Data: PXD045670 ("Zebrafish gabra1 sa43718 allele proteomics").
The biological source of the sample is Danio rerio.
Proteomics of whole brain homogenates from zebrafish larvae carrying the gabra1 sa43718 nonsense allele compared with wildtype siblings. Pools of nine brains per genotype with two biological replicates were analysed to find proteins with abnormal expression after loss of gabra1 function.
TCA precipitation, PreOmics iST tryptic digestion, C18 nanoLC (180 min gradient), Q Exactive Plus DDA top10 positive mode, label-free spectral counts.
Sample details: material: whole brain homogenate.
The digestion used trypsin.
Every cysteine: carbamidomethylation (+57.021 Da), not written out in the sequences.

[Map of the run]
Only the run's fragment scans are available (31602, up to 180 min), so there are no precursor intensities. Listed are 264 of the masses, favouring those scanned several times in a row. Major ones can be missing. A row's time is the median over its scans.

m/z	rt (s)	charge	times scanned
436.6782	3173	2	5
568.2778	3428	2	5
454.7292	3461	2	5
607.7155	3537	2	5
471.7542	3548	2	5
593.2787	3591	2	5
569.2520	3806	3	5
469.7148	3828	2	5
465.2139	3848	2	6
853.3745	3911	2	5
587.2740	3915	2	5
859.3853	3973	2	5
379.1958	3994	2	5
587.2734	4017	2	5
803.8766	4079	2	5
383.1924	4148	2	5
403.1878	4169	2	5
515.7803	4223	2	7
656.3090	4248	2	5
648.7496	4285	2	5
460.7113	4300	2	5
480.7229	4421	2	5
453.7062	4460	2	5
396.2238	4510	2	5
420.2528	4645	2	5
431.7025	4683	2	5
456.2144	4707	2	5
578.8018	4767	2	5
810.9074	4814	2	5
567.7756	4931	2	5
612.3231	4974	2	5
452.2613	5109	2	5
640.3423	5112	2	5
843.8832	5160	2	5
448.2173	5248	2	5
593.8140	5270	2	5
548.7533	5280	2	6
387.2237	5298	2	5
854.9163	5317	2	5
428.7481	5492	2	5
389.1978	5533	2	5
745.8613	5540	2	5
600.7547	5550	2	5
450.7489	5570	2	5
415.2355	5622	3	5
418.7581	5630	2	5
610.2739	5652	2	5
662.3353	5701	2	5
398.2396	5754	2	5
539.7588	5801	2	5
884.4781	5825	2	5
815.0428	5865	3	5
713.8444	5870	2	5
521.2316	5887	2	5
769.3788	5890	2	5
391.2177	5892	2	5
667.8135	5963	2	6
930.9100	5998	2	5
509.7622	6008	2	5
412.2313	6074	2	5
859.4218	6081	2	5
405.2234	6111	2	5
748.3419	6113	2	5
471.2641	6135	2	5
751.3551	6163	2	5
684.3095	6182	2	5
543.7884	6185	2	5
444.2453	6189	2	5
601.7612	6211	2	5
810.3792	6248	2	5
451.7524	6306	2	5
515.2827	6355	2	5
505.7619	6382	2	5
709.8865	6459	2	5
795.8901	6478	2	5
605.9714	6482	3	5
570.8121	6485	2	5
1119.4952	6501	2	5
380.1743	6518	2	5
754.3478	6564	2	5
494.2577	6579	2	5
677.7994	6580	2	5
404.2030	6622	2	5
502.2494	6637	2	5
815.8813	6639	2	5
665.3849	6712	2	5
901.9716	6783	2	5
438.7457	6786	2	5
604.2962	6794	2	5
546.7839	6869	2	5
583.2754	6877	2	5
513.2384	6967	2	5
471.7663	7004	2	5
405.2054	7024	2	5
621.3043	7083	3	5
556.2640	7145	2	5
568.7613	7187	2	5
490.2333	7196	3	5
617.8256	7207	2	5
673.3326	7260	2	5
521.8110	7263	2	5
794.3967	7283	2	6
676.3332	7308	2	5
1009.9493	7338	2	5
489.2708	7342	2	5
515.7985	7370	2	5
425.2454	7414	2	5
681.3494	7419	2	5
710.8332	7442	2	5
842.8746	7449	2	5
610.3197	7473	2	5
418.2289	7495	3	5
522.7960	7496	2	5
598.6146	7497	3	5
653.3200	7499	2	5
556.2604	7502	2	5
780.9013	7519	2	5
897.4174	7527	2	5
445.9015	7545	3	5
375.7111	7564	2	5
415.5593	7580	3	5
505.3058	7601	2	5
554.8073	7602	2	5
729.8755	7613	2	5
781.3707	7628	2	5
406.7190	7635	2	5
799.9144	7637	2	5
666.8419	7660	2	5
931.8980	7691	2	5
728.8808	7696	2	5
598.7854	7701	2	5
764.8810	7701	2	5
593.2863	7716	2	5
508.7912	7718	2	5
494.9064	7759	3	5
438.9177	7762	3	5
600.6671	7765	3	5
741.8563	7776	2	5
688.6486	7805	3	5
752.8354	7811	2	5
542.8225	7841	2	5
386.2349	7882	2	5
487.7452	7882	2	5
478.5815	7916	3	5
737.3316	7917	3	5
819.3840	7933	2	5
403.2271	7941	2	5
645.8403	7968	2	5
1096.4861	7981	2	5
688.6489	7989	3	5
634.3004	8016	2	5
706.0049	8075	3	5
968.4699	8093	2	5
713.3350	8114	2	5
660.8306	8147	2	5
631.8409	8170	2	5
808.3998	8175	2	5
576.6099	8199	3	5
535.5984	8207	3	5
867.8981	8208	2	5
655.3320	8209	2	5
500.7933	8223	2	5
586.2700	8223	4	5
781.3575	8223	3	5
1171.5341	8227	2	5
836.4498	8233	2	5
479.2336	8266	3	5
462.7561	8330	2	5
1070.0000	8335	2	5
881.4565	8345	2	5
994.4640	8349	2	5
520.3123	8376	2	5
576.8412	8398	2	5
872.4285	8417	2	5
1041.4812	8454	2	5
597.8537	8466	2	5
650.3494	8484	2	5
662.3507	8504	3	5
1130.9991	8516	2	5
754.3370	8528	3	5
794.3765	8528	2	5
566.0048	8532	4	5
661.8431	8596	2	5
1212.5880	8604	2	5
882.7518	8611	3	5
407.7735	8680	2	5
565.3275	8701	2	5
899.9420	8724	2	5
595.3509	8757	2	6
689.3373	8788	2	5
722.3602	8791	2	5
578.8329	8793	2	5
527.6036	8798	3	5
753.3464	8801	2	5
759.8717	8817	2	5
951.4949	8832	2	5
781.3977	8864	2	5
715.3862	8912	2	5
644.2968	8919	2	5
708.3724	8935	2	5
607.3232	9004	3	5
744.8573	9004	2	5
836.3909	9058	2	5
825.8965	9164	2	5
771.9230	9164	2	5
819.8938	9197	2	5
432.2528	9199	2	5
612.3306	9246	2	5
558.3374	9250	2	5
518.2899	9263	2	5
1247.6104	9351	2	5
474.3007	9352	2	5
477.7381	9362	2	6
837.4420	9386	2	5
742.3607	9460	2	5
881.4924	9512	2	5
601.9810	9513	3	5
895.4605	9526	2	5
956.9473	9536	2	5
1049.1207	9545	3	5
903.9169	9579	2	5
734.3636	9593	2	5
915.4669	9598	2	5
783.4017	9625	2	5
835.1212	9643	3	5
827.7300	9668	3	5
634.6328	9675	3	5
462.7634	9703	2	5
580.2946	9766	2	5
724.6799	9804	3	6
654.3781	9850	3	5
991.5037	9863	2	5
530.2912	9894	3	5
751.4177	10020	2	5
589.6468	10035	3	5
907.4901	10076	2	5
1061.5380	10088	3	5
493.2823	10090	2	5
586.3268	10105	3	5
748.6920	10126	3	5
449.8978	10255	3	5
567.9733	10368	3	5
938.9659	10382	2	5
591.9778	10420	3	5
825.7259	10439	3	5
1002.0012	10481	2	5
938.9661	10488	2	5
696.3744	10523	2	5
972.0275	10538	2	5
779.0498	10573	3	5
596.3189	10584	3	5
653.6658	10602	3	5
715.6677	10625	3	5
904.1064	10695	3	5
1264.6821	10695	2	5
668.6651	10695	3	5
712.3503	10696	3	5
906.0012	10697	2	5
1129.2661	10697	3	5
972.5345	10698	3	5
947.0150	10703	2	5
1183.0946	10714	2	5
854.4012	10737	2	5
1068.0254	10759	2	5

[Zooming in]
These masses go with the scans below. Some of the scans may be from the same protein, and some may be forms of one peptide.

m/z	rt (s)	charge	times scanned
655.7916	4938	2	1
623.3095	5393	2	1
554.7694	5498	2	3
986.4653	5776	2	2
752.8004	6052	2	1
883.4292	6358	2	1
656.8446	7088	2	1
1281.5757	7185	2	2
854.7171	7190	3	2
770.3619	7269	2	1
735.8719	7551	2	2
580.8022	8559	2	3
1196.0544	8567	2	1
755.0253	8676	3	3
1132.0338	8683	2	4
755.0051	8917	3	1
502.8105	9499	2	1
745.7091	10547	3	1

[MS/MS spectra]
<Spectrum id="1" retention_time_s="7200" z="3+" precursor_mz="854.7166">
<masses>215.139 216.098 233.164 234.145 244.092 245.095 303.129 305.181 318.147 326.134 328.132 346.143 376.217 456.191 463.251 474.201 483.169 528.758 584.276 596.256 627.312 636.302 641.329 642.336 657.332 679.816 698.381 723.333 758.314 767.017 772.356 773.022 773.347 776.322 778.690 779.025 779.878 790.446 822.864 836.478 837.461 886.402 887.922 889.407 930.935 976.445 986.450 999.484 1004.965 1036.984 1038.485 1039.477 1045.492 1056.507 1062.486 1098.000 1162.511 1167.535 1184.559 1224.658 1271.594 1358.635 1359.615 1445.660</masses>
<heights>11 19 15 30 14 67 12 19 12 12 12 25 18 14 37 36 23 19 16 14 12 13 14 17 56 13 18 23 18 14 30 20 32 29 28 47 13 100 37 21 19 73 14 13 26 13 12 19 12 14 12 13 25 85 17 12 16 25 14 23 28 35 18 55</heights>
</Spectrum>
ID: [Acetyl]-ADPM[Oxidation]TQSSQISSSQGLNDGHSAASK
Probability correct: 99%
Protein: Reticulon (rtn3, A0A8M9PNQ3)
Marked peaks: 234.15 y2; 305.18 y3; 376.22 y4; 463.25 y5; 657.33 y7; 772.36 y8; 886.40 y9; 999.48 y10; 1056.51 y11; 528.76 y11++; 1184.56 y12; 1271.59 y13; 636.30 y13++; 1358.64 y14; 679.82 y14++; 1445.66 y15; 723.33 y15++; 779.88 y16++; 930.94 y19++; 1045.49 y21++; 1167.54 y23++; 778.69 y23+++; 326.13 b3; 1038.49 y11-H2O; 1039.48 y11-NH3; 584.28 y12-NH3++; 986.45 y20-NH3++; 1036.98 y21-NH3++; 216.10 internal-QS; 245.10 internal-PM[Oxidation]; 303.13 internal-QSS; 328.13 internal-PM[Oxidation]T-H2O; 346.14 internal-PM[Oxidation]T; 474.20 internal-PM[Oxidation]TQ; 779.03 y23+++ isotope

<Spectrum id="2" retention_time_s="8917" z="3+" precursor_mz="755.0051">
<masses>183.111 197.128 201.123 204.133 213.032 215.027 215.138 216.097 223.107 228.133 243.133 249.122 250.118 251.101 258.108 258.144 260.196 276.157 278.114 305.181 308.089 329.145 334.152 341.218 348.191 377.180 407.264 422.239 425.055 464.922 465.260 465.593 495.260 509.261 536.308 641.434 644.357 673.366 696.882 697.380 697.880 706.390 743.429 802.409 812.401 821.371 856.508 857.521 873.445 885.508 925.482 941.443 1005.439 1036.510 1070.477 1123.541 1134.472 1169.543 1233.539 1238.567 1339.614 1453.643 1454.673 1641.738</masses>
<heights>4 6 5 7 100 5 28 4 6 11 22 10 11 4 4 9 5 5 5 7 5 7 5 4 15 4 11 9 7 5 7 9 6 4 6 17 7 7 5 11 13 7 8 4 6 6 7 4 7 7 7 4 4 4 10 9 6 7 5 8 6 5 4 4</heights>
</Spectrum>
ID: IEESYSTNTDSYAEHFIEK
Probability correct: 99%
Protein: Basigin (bsg, A0A0R4ICR8)
Marked peaks: 276.16 y2; 536.31 y4; 673.37 y5; 802.41 y6; 873.45 y7; 1036.51 y8; 1123.54 y9; 1238.57 y10; 1339.61 y11; 1641.74 y14; 821.37 y14++; 243.13 b2; 258.14 y2-H2O; 215.14 a2
Further peaks fit a co-eluting peptide: NYVEEYVYEM[Oxidation]R, charge 2, m/z 755.83; its peaks: 278.11 b2; 377.18 b3; 1005.44 y7; 1134.47 y8; 1233.54 y9

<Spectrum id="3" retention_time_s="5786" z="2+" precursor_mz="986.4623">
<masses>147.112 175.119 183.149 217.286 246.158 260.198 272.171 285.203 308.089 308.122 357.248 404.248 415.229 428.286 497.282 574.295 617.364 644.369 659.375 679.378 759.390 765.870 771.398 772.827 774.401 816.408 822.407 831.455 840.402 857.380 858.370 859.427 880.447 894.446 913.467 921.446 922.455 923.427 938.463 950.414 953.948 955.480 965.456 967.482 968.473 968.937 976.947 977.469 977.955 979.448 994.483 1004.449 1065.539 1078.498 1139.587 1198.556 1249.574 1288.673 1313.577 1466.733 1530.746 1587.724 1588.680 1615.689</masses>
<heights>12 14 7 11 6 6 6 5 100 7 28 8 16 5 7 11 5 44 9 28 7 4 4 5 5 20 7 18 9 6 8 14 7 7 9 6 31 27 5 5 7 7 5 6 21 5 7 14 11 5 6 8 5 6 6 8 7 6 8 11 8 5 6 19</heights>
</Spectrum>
ID: RKPDEINDDDDSGSAPLK
Probability correct: 99%
Protein: Basigin (bsg, A0A0R4ICR8)
Marked peaks: 147.11 y1; 260.20 y2; 357.25 y3; 428.29 y4; 659.38 y7; 774.40 y8; 1004.45 y10; 285.20 b2; 497.28 b4; 968.47 b8; 1198.56 b10; 1313.58 b11; 772.83 b14++; 1615.69 b15; 977.47 prec-H2O++; 977.96 prec-NH3++

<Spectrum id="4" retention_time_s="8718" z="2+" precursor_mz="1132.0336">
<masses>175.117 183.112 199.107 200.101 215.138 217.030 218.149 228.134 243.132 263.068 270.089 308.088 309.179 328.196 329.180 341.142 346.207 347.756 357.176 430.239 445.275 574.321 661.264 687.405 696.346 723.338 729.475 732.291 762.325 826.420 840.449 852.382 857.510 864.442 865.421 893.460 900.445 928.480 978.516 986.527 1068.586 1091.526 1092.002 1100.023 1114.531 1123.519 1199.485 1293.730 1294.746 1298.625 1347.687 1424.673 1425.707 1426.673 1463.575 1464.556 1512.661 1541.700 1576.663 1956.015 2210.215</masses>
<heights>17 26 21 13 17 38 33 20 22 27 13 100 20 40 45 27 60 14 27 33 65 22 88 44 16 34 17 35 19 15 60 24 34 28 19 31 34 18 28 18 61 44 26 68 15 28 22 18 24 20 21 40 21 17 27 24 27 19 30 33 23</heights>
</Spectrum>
ID: GATELNHEDYM[Oxidation]EGILEVQAK
Probability correct: 90%
Protein: 26S proteasome regulatory subunit 6A isoform X1 (psmc3, A0A0R4ILA8)
Marked peaks: 218.15 y2; 346.21 y3; 445.28 y4; 574.32 y5; 687.41 y6; 857.51 y8; 723.34 b7; 852.38 b8; 1463.58 b13; 732.29 b13++; 1576.66 b14; 328.20 y3-H2O; 329.18 y3-NH3; 1347.69 y12-CH4SO; 341.14 b4-H2O; 1512.66 b14-CH4SO; 1123.52 prec-NH3++; 357.18 internal-ELN

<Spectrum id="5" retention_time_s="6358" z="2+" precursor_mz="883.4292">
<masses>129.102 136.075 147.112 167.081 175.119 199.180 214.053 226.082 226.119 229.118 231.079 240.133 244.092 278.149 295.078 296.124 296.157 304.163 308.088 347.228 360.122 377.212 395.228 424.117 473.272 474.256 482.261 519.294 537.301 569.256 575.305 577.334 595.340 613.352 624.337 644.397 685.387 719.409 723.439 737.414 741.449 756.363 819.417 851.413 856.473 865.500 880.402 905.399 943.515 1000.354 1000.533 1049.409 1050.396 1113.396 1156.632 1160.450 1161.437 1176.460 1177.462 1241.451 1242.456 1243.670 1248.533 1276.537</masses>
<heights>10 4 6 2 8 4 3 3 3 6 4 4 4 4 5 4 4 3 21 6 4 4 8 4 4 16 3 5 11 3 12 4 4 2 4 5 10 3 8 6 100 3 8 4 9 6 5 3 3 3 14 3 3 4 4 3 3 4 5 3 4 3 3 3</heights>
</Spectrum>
ID: SSSSSSSGVGSPAITPTEK
Probability correct: 90%
Protein: SLIT-ROBO Rho GTPase-activating protein 3 (srgap3, A0A0R4IAE2)
Marked peaks: 147.11 y1; 474.26 y4; 575.31 y5; 856.47 y8; 943.52 y9; 1000.53 y10; 1156.63 y12; 1243.67 y13; 129.10 y1-H2O; 244.09 b3-H2O

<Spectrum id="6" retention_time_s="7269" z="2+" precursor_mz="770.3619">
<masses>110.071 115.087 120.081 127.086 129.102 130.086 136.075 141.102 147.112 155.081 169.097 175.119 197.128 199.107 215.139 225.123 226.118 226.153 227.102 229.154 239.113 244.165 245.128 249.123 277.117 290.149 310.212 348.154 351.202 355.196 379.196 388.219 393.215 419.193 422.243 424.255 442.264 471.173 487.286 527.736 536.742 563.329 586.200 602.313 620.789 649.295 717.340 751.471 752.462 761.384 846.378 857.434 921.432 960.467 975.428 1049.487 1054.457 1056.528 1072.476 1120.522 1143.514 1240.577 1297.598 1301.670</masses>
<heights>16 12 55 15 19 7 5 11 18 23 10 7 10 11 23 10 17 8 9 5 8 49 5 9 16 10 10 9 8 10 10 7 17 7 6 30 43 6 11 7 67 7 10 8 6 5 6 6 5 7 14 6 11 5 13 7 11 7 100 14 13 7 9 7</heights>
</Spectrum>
ID: ELGPAPEEDDVGSPK
Probability correct: 99%
Protein: Polybromo 1, like isoform X1 (pbrm1l, A0AC58JR26)
Marked peaks: 147.11 y1; 244.17 y2; 388.22 y4; 487.29 y5; 602.31 y6; 717.34 y7; 846.38 y8; 975.43 y9; 1072.48 y10; 536.74 y10++; 1143.51 y11; 1240.58 y12; 620.79 y12++; 1297.60 y13; 649.30 y13++; 129.10 y1-H2O; 130.09 y1-NH3; 226.15 y2-H2O; 1054.46 y10-H2O; 527.74 y10-H2O++; 225.12 b2-H2O; 379.20 b4-H2O; 215.14 a2; 127.09 internal-GP-CO; 141.10 internal-PA-CO; 155.08 internal-GP; 169.10 internal-PA; 199.11 internal-PE-CO; 226.12 internal-GPA; 227.10 internal-PE; 471.17 internal-PEED; 586.20 internal-PEEDD

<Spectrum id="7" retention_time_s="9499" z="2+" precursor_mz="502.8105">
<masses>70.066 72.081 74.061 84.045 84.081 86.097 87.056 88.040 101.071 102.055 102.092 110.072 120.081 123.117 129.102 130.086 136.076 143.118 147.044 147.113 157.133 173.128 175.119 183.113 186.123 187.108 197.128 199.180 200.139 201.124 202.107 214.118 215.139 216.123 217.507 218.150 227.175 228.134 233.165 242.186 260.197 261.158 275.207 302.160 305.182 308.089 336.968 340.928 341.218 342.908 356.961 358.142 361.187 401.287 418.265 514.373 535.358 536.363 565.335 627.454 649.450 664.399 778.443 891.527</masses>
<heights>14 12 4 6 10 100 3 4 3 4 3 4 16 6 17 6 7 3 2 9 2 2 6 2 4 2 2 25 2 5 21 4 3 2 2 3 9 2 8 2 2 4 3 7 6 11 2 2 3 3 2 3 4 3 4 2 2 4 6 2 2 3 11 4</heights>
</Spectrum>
ID: LLNVFLSAK
Probability correct: 99%
Protein: Polybromo 1, like isoform X1 (pbrm1l, A0AC58JR26)
Marked peaks: 147.11 y1; 218.15 y2; 305.18 y3; 418.27 y4; 565.34 y5; 664.40 y6; 778.44 y7; 891.53 y8; 227.18 b2; 341.22 b3; 129.10 y1-H2O; 130.09 y1-NH3; 200.14 y2-H2O; 201.12 y2-NH3; 199.18 a2; 186.12 internal-NV-CO; 214.12 internal-NV; 228.13 internal-LN; 233.17 internal-FL-CO; 261.16 internal-FL; 361.19 internal-NVF; 72.08 V immonium; 84.08 K-NH3 immonium; 86.10 L/I immonium; 87.06 N immonium; 120.08 F immonium

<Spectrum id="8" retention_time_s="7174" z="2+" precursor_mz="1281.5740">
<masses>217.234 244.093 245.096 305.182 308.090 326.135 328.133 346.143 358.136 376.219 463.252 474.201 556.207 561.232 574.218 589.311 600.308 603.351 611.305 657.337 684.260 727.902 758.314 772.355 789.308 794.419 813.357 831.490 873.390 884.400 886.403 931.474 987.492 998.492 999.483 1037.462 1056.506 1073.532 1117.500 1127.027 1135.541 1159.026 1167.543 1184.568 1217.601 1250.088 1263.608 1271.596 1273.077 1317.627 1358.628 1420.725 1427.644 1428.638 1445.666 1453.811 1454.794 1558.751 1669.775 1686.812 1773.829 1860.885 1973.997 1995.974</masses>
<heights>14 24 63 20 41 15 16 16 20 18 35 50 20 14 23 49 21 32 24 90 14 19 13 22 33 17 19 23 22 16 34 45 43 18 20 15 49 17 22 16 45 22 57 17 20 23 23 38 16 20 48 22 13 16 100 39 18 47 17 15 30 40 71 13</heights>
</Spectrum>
The same neutral mass as scan 1, in a different charge state and at about the same time. Recurring here: that scan's y9, y10, y11, y12, y13, y14, y15 and y23++.
ID: [Acetyl]-ADPM[Oxidation]TQSSQISSSQGLNDGHSAASK
Probability correct: 99%
Protein: Reticulon (rtn3, A0A8M9PNQ3)
Marked peaks: 305.18 y3; 376.22 y4; 463.25 y5; 600.31 y6; 657.34 y7; 772.36 y8; 886.40 y9; 999.48 y10; 1056.51 y11; 1184.57 y12; 1271.60 y13; 1358.63 y14; 1445.67 y15; 1558.75 y16; 1686.81 y17; 1773.83 y18; 1860.89 y19; 1167.54 y23++; 326.14 b3; 574.22 b5; 789.31 b7; 1117.50 b10; 1427.64 y15-H2O; 1428.64 y15-NH3; 1669.78 y17-NH3; 1135.54 y23-CH4SO++; 1159.03 y23-NH3++; 556.21 b5-H2O; 684.26 b6-H2O; 1273.08 prec-NH3++; 245.10 internal-PM[Oxidation]; 328.13 internal-PM[Oxidation]T-H2O; 346.14 internal-PM[Oxidation]T; 474.20 internal-PM[Oxidation]TQ; 561.23 internal-PM[Oxidation]TQS

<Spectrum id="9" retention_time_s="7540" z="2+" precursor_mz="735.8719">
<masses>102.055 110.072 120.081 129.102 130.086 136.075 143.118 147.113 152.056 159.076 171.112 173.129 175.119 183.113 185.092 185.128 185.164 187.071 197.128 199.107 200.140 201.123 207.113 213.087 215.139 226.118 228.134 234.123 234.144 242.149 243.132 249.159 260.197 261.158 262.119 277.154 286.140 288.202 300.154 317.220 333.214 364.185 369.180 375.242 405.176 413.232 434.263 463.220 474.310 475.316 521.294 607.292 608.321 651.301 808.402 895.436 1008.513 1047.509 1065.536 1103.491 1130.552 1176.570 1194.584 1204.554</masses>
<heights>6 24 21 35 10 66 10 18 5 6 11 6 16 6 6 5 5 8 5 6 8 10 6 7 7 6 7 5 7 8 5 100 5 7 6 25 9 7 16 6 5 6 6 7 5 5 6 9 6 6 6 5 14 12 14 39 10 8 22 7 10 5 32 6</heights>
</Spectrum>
ID: YIEGLSAESSTVSK
Probability correct: 99%
Protein: Polybromo 1, like isoform X1 (pbrm1l, A0AC58JR26)
Marked peaks: 147.11 y1; 234.14 y2; 333.21 y3; 434.26 y4; 521.29 y5; 608.32 y6; 808.40 y8; 895.44 y9; 1008.51 y10; 1065.54 y11; 1194.58 y12; 277.15 b2; 463.22 b4; 129.10 y1-H2O; 130.09 y1-NH3; 1176.57 y12-H2O; 249.16 a2; 143.12 internal-GL-CO; 159.08 internal-SA; 171.11 internal-GL; 173.13 internal-LS-CO; 183.11 internal-LS-H2O; 187.07 internal-EG; 201.12 internal-LS; 215.14 internal-IE-CO; 243.13 internal-IE; 300.15 internal-IEG; 102.06 E immonium; 136.08 Y immonium

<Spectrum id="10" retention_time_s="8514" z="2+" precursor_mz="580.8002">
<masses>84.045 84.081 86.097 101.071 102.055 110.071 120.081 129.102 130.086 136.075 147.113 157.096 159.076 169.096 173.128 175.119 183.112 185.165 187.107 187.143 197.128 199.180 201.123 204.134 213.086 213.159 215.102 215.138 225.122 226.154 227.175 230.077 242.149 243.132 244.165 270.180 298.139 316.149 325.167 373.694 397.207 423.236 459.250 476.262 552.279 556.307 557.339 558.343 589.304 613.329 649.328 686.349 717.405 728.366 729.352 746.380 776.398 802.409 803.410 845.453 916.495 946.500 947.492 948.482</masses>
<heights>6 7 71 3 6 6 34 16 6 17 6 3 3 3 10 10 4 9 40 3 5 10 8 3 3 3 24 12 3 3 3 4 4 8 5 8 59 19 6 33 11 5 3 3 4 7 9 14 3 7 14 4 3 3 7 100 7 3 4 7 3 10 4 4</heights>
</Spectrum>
ID: DVTVPPETFR
Probability correct: 99%
Protein: Reticulon (rtn3, A0A8M9PNQ3)
Marked peaks: 175.12 y1; 423.24 y3; 552.28 y4; 649.33 y5; 325.17 y5++; 746.38 y6; 373.69 y6++; 845.45 y7; 946.50 y8; 215.10 b2; 316.15 b3; 728.37 y6-H2O; 729.35 y6-NH3; 298.14 b3-H2O; 397.21 b4-H2O; 187.11 a2; 173.13 internal-VT-CO; 183.11 internal-VT-H2O; 197.13 internal-VP; 201.12 internal-VT; 84.05 E-H2O immonium; 102.06 E immonium; 120.08 F immonium

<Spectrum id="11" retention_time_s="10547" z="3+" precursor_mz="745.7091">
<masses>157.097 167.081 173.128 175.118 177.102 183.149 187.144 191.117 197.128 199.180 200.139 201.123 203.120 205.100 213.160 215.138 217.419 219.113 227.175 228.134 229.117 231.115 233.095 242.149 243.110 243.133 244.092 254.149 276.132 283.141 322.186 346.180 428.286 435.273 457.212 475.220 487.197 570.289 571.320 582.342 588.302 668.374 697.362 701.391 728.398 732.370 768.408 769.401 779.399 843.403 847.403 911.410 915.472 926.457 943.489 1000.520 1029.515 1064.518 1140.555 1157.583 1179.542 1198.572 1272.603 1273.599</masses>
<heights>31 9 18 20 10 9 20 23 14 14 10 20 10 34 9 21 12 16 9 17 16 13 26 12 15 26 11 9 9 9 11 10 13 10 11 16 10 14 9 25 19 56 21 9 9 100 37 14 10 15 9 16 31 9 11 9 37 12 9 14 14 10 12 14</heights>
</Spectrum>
ID: TMLELLNQLDGFQPNM[Oxidation]QVK
Probability correct: 99%
Protein: 26S proteasome regulatory subunit 6A isoform X1 (psmc3, A0A0R4ILA8)
Marked peaks: 732.37 y6; 1064.52 y9; 1179.54 y10; 233.10 b2; 346.18 b3; 475.22 b4; 588.30 b5; 701.39 b6; 943.49 b8; 571.32 y5-CH4SO; 668.37 y6-CH4SO; 843.40 y7-NH3; 1000.52 y9-CH4SO; 457.21 b4-H2O; 570.29 b5-H2O; 926.46 b8-NH3; 205.10 a2; 487.20 internal-QPNM[Oxidation]

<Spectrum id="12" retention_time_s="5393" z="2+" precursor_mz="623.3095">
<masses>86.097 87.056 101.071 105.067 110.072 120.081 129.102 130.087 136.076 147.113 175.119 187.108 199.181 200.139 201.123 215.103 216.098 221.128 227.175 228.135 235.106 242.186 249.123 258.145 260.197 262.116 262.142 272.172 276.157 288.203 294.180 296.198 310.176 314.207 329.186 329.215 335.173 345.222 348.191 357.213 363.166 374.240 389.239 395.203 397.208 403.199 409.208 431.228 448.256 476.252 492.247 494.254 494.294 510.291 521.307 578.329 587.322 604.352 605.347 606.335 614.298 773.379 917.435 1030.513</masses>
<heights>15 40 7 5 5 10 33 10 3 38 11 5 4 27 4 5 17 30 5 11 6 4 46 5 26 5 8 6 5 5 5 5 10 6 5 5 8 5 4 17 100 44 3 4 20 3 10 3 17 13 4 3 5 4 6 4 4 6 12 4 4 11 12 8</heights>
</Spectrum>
ID: SQLGSPESTSPR
Probability correct: 90%
Protein: Transmembrane protein 209 isoform X1 (tmem209, A0AC58J6S1)
Marked peaks: 175.12 y1; 272.17 y2; 773.38 y7; 917.44 y9; 1030.51 y10; 216.10 b2; 329.19 b3; 614.30 prec-H2O++; 86.10 L/I immonium; 101.07 Q immonium

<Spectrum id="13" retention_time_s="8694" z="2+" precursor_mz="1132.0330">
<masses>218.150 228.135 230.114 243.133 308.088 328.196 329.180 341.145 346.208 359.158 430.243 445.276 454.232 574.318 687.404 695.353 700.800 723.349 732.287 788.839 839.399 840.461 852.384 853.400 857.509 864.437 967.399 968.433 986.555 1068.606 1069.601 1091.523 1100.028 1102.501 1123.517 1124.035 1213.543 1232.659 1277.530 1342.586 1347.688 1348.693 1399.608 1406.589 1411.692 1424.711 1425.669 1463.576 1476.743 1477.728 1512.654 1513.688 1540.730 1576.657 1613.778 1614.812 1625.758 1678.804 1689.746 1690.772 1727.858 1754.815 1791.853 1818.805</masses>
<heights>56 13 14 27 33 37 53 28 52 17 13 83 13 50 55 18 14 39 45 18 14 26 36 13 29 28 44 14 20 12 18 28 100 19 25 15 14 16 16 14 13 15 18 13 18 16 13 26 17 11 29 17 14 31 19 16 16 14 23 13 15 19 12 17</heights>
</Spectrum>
The same precursor as scan 4 and at about the same time. The peaks in common include scan 4's b13++, b14, y2, y3, y4, y5, y6 and y8.
ID: GATELNHEDYM[Oxidation]EGILEVQAK
Probability correct: 99%
Protein: 26S proteasome regulatory subunit 6A isoform X1 (psmc3, A0A0R4ILA8)
Marked peaks: 218.15 y2; 346.21 y3; 445.28 y4; 574.32 y5; 687.40 y6; 857.51 y8; 986.56 y9; 1411.69 y12; 1540.73 y13; 839.40 y14++; 1791.85 y15; 230.11 b3; 359.16 b4; 723.35 b7; 852.38 b8; 967.40 b9; 1277.53 b11; 1463.58 b13; 732.29 b13++; 1576.66 b14; 788.84 b14++; 1689.75 b15; 1818.81 b16; 328.20 y3-H2O; 329.18 y3-NH3; 1232.66 y11-CH4SO; 1347.69 y12-CH4SO; 1613.78 y14-CH4SO; 341.15 b4-H2O; 454.23 b5-H2O; 1512.65 b14-CH4SO; 1625.76 b15-CH4SO; 695.35 a7; 1100.03 prec-CH4SO++; 1123.52 prec-NH3++; 228.14 internal-LN; 243.13 internal-EL; 1348.69 y12-CH4SO isotope

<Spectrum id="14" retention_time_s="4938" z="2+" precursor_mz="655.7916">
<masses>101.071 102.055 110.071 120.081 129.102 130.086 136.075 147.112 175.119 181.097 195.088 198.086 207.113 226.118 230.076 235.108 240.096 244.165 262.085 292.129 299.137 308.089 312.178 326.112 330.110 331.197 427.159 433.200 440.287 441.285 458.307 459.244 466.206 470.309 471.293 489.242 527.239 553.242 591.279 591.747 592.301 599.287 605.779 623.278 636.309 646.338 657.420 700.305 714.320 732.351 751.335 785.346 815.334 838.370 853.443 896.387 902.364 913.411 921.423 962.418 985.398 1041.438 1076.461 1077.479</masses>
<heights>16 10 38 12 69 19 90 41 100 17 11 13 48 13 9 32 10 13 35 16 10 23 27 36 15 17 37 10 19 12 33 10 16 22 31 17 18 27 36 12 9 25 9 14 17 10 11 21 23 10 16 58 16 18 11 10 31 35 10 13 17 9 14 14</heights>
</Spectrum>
ID: AYYQADSAEHR
Probability correct: 99%
Protein: Polybromo 1, like isoform X1 (pbrm1l, A0AC58JR26)
Marked peaks: 175.12 y1; 312.18 y2; 599.29 y5; 714.32 y6; 785.35 y7; 913.41 y8; 1076.46 y9; 235.11 b2; 896.39 y8-NH3; 207.11 a2; 101.07 Q immonium; 102.06 E immonium; 110.07 H immonium; 136.08 Y immonium

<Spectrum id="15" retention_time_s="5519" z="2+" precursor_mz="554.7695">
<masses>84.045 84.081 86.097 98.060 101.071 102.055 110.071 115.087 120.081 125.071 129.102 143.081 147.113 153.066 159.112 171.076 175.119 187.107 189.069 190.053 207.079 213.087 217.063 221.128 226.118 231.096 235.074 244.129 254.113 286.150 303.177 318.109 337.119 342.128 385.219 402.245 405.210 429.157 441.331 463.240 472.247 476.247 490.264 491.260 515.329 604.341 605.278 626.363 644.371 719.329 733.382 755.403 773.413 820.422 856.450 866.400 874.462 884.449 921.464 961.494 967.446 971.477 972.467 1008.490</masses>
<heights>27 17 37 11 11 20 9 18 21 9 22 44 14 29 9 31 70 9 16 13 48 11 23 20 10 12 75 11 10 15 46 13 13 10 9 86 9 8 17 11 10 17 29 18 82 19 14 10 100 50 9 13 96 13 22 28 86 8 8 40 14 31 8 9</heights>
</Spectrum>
ID: M[Oxidation]STEEIVQR
Probability correct: 99%
Protein: 26S proteasome regulatory subunit 6A isoform X1 (psmc3, A0A0R4ILA8)
Marked peaks: 175.12 y1; 303.18 y2; 402.25 y3; 515.33 y4; 644.37 y5; 773.41 y6; 874.46 y7; 961.49 y8; 235.07 b2; 286.15 y2-NH3; 385.22 y3-NH3; 626.36 y5-H2O; 755.40 y6-H2O; 856.45 y7-H2O; 472.25 y8-H2O++; 171.08 b2-CH4SO; 217.06 b2-H2O; 318.11 b3-H2O; 207.08 a2; 213.09 internal-TE-H2O; 231.10 internal-TE; 84.05 E-H2O immonium; 86.10 L/I immonium; 101.07 Q immonium; 102.06 E immonium

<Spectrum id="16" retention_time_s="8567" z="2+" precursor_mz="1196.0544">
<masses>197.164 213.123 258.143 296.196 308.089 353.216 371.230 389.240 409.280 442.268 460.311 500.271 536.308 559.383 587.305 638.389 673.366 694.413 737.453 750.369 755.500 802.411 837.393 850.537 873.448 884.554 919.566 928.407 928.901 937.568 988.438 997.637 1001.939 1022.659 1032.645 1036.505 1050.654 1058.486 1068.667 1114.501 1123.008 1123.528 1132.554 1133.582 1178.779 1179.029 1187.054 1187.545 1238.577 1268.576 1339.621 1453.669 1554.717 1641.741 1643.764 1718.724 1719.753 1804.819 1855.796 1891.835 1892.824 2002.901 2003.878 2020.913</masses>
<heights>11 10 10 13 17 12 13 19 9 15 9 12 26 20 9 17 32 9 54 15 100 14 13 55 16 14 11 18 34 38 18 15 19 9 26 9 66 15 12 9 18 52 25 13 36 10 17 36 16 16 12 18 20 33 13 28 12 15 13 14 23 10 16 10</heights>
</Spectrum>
Against scan 2, this peptide measures about 128.10 Da heavier. The peaks in common include that scan's y5, y6, y7, y8, y9, y10, y11 and y14. Shifted by that mass: scan 2's b2 to 371.23 (b3 here).
ID: KIEESYSTNTDSYAEHFIEK
Probability correct: 99%
Protein: Basigin (bsg, A0A0R4ICR8)
Marked peaks: 389.24 y3; 536.31 y4; 673.37 y5; 802.41 y6; 873.45 y7; 1036.51 y8; 1123.53 y9; 1238.58 y10; 1339.62 y11; 1453.67 y12; 1554.72 y13; 1641.74 y14; 1804.82 y15; 1891.84 y16; 2020.91 y17; 371.23 b3; 500.27 b4; 587.31 b5; 750.37 b6; 837.39 b7; 1268.58 b11; 1718.72 b15; 1855.80 b16; 928.41 b16++; 2002.90 b17; 1001.94 b17++; 1058.49 b18++; 1123.01 b19++; 258.14 y2-H2O; 2003.88 y17-NH3; 353.22 b3-H2O; 1114.50 b19-NH3++; 1187.05 prec-H2O++; 1187.55 prec-NH3++; 928.90 b16++ isotope; 1892.82 y16 isotope

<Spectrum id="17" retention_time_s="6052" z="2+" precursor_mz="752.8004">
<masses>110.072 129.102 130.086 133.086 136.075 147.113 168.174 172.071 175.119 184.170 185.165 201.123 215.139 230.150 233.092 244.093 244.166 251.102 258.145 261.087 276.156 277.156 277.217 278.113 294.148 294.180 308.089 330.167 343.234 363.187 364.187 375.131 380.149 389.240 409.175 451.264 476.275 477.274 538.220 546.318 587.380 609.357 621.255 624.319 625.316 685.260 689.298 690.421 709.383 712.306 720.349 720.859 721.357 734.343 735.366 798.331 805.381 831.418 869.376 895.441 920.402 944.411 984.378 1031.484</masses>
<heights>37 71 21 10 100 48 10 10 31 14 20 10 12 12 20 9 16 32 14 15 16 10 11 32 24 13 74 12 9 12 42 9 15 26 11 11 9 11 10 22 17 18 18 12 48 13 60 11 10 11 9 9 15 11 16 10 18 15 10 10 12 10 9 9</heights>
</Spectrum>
ID: YNNEDALM[Oxidation]EDM[Oxidation]K
Probability correct: 99%
Protein: Polybromo 1, like isoform X1 (pbrm1l, A0AC58JR26)
Marked peaks: 147.11 y1; 294.15 y2; 409.18 y3; 538.22 y4; 685.26 y5; 798.33 y6; 869.38 y7; 278.11 b2; 129.10 y1-H2O; 130.09 y1-NH3; 230.15 y2-CH4SO; 621.26 y5-CH4SO; 734.34 y6-CH4SO; 805.38 y7-CH4SO; 920.40 y8-CH4SO; 261.09 b2-NH3; 375.13 b3-NH3; 136.08 Y immonium

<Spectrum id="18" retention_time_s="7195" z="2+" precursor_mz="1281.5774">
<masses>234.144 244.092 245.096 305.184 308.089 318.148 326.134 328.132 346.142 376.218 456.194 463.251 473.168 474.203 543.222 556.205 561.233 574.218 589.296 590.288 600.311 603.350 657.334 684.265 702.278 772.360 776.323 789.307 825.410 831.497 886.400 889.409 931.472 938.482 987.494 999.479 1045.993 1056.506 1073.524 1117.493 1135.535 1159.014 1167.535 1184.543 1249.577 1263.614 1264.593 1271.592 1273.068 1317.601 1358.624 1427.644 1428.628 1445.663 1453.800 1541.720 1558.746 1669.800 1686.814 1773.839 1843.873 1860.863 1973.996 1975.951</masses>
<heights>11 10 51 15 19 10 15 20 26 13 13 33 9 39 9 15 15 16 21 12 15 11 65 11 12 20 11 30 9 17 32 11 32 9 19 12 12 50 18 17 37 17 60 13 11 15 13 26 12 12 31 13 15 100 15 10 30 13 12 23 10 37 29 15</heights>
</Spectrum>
Same precursor as scan 8 and at about the same time. Shared peaks include that scan's y13, y14, y15, y16, y17, y18, y19 and y23++.
ID: [Acetyl]-ADPM[Oxidation]TQSSQISSSQGLNDGHSAASK
Probability correct: 99%
Protein: Reticulon (rtn3, A0A8M9PNQ3)
Marked peaks: 234.14 y2; 305.18 y3; 376.22 y4; 463.25 y5; 600.31 y6; 657.33 y7; 772.36 y8; 886.40 y9; 999.48 y10; 1056.51 y11; 1271.59 y13; 1358.62 y14; 1445.66 y15; 1558.75 y16; 1686.81 y17; 1773.84 y18; 1860.86 y19; 1167.54 y23++; 326.13 b3; 473.17 b4; 574.22 b5; 702.28 b6; 789.31 b7; 1117.49 b10; 1427.64 y15-H2O; 1428.63 y15-NH3; 1541.72 y16-NH3; 1669.80 y17-NH3; 1843.87 y19-NH3; 1135.54 y23-CH4SO++; 1159.01 y23-NH3++; 556.21 b5-H2O; 684.27 b6-H2O; 1249.58 prec-CH4SO++; 1273.07 prec-NH3++; 245.10 internal-PM[Oxidation]; 328.13 internal-PM[Oxidation]T-H2O; 346.14 internal-PM[Oxidation]T; 474.20 internal-PM[Oxidation]TQ; 561.23 internal-PM[Oxidation]TQS

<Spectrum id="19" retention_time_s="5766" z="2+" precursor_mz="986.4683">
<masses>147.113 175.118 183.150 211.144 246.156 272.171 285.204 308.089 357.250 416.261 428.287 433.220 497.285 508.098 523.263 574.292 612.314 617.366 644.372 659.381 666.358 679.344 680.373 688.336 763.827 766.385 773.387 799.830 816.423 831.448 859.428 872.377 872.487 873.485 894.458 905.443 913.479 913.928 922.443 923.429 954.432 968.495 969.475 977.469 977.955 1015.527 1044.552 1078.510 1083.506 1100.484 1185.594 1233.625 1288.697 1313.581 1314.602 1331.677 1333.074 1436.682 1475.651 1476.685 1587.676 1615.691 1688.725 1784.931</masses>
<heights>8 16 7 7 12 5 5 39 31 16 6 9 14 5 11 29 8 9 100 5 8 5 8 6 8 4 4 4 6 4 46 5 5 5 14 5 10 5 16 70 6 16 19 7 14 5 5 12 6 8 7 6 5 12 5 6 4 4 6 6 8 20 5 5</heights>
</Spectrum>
Same precursor as scan 3 and at about the same time. Shared peaks include scan 3's b4, b8, b11, b15, y1, y3, y4 and y7.
ID: RKPDEINDDDDSGSAPLK
Probability correct: 90%
Protein: Basigin (bsg, A0A0R4ICR8)
Marked peaks: 147.11 y1; 357.25 y3; 428.29 y4; 659.38 y7; 1475.65 y14; 285.20 b2; 497.29 b4; 968.50 b8; 1083.51 b9; 1313.58 b11; 1615.69 b15; 763.83 b14-H2O++; 799.83 b15-NH3++; 977.47 prec-H2O++; 977.96 prec-NH3++

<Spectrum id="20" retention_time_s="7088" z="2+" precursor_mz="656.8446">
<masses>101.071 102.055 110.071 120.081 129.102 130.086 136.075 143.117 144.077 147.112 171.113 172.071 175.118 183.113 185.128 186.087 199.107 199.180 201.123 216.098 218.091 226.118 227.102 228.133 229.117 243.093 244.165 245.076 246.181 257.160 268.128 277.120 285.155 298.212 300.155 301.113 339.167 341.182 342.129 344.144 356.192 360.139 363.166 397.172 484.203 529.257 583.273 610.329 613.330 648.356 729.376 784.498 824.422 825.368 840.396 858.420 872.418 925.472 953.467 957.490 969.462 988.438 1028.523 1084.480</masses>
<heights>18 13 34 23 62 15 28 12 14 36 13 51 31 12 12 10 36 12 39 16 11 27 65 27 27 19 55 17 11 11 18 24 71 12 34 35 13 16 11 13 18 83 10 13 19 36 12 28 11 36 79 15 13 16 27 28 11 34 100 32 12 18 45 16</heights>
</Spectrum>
ID: NGLAVEPQEEVK
Probability correct: 90%
Protein: Metadherin b (mtdhb, F1QAS0)
Marked peaks: 147.11 y1; 246.18 y2; 729.38 y6; 858.42 y7; 957.49 y8; 1028.52 y9; 172.07 b2; 285.16 b3; 356.19 b4; 129.10 y1-H2O; 130.09 y1-NH3; 268.13 b3-NH3; 339.17 b4-NH3; 144.08 a2; 257.16 a3; 300.16 internal-AVE; 484.20 internal-EPQE; 583.27 internal-PQEEV; 101.07 Q immonium; 102.06 E immonium
Further peaks fit a co-eluting peptide: IDDIRGPGEPED, charge 2, m/z 656.80; its peaks: 229.12 b2; 344.14 b3; 360.14 y3; 613.33 b5; 824.42 b8; 953.47 b9; 969.46 y9

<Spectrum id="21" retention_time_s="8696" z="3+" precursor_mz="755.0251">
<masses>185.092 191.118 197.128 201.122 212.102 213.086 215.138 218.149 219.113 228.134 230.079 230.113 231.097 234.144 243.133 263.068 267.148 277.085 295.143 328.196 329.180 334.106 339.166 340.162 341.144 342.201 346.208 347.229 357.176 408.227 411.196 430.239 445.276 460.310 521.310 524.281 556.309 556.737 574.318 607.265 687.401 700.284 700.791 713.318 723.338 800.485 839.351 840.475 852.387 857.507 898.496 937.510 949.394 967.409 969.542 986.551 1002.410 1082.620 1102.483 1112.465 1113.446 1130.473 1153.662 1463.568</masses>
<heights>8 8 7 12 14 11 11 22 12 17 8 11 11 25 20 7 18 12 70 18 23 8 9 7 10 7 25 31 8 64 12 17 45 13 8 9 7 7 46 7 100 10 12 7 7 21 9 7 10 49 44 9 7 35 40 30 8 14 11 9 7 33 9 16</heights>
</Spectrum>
The same neutral mass as scan 4, at another charge and at about the same time. Shared peaks include scan 4's b8, b13, y2, y3, y4, y5, y6 and y8.
ID: GATELNHEDYM[Oxidation]EGILEVQAK
Probability correct: 99%
Protein: 26S proteasome regulatory subunit 6A isoform X1 (psmc3, A0A0R4ILA8)
Marked peaks: 218.15 y2; 346.21 y3; 445.28 y4; 574.32 y5; 687.40 y6; 800.49 y7; 857.51 y8; 986.55 y9; 230.11 b3; 723.34 b7; 852.39 b8; 967.41 b9; 1130.47 b10; 1463.57 b13; 201.12 y2-NH3; 328.20 y3-H2O; 329.18 y3-NH3; 556.31 y5-H2O; 840.48 y8-NH3; 212.10 b3-H2O; 341.14 b4-H2O; 949.39 b9-H2O; 1112.47 b10-H2O; 1113.45 b10-NH3; 556.74 b10-H2O++; 1102.48 a10; 213.09 internal-TE-H2O; 215.14 internal-EL-CO; 228.13 internal-LN; 231.10 internal-TE; 243.13 internal-EL; 277.09 internal-M[Oxidation]E; 334.11 internal-M[Oxidation]EG; 339.17 internal-ELN-H2O; 342.20 internal-LEV; 357.18 internal-ELN

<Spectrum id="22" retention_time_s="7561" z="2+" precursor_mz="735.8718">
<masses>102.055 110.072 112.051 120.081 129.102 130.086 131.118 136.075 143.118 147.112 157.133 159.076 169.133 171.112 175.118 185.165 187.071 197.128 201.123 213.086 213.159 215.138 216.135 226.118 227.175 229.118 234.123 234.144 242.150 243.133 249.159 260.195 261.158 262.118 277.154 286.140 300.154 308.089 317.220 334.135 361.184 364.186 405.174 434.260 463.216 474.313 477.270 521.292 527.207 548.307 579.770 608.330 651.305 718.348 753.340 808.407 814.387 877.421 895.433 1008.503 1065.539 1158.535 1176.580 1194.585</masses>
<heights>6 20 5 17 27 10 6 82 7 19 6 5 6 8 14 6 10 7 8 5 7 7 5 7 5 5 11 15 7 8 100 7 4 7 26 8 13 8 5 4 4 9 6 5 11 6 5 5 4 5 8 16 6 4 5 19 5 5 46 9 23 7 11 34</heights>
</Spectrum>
The same precursor as scan 9 and at about the same time. Recurring here: scan 9's y1, y2, y4, y5, y8, y9, y11 and y12.
ID: YIEGLSAESSTVSK
Probability correct: 99%
Protein: Polybromo 1, like isoform X1 (pbrm1l, A0AC58JR26)
Marked peaks: 147.11 y1; 234.14 y2; 434.26 y4; 521.29 y5; 808.41 y8; 895.43 y9; 1065.54 y11; 1194.59 y12; 277.15 b2; 463.22 b4; 129.10 y1-H2O; 130.09 y1-NH3; 216.14 y2-H2O; 877.42 y9-H2O; 1176.58 y12-H2O; 249.16 a2; 143.12 internal-GL-CO; 159.08 internal-SA; 171.11 internal-GL; 187.07 internal-EG; 201.12 internal-LS; 215.14 internal-IE-CO; 243.13 internal-IE; 300.15 internal-IEG; 102.06 E immonium; 136.08 Y immonium

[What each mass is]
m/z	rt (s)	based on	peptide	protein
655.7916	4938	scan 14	AYYQADSAEHR	pbrm1l
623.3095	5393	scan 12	SQLGSPESTSPR	tmem209
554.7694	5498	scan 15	M[Oxidation]STEEIVQR	psmc3
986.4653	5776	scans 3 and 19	RKPDEINDDDDSGSAPLK	bsg
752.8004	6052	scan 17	YNNEDALM[Oxidation]EDM[Oxidation]K	pbrm1l
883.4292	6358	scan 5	SSSSSSSGVGSPAITPTEK	srgap3
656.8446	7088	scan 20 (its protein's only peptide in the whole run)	NGLAVEPQEEVK	mtdhb (rests on one peptide)
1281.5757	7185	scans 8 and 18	[Acetyl]-ADPM[Oxidation]TQSSQISSSQGLNDGHSAASK	rtn3
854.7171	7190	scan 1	[Acetyl]-ADPM[Oxidation]TQSSQISSSQGLNDGHSAASK	rtn3
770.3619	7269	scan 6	ELGPAPEEDDVGSPK	pbrm1l
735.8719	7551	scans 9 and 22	YIEGLSAESSTVSK	pbrm1l
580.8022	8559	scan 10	DVTVPPETFR	rtn3
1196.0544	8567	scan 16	KIEESYSTNTDSYAEHFIEK	bsg
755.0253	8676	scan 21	GATELNHEDYM[Oxidation]EGILEVQAK	psmc3
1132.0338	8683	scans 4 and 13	GATELNHEDYM[Oxidation]EGILEVQAK	psmc3
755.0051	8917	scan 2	IEESYSTNTDSYAEHFIEK	bsg
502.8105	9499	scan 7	LLNVFLSAK	pbrm1l
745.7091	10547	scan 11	TMLELLNQLDGFQPNM[Oxidation]QVK	psmc3

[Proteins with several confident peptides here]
- Scans 1, 8, 10 and 18: 2 peptides of Reticulon (rtn3, A0A8M9PNQ3). These scans cover residues 2-26 and 1002-1011 of its 1116 residues.
- Scans 2, 3, 16 and 19: 3 peptides of Basigin (bsg, A0A0R4ICR8). These scans cover residues 180-199 and 357-374 of its 392 residues.
- Scans 4, 11, 13, 15 and 21: 3 peptides of 26S proteasome regulatory subunit 6A isoform X1 (psmc3, A0A0R4ILA8). These scans cover residues 24-32, 297-315 and 399-418 of its 427 residues.
- Scans 6, 7, 9, 14, 17 and 22: 5 peptides of Polybromo 1, like isoform X1 (pbrm1l, A0AC58JR26). These scans cover residues 124-134, 139-147, 544-555, 588-602 and 1584-1597 of its 1657 residues.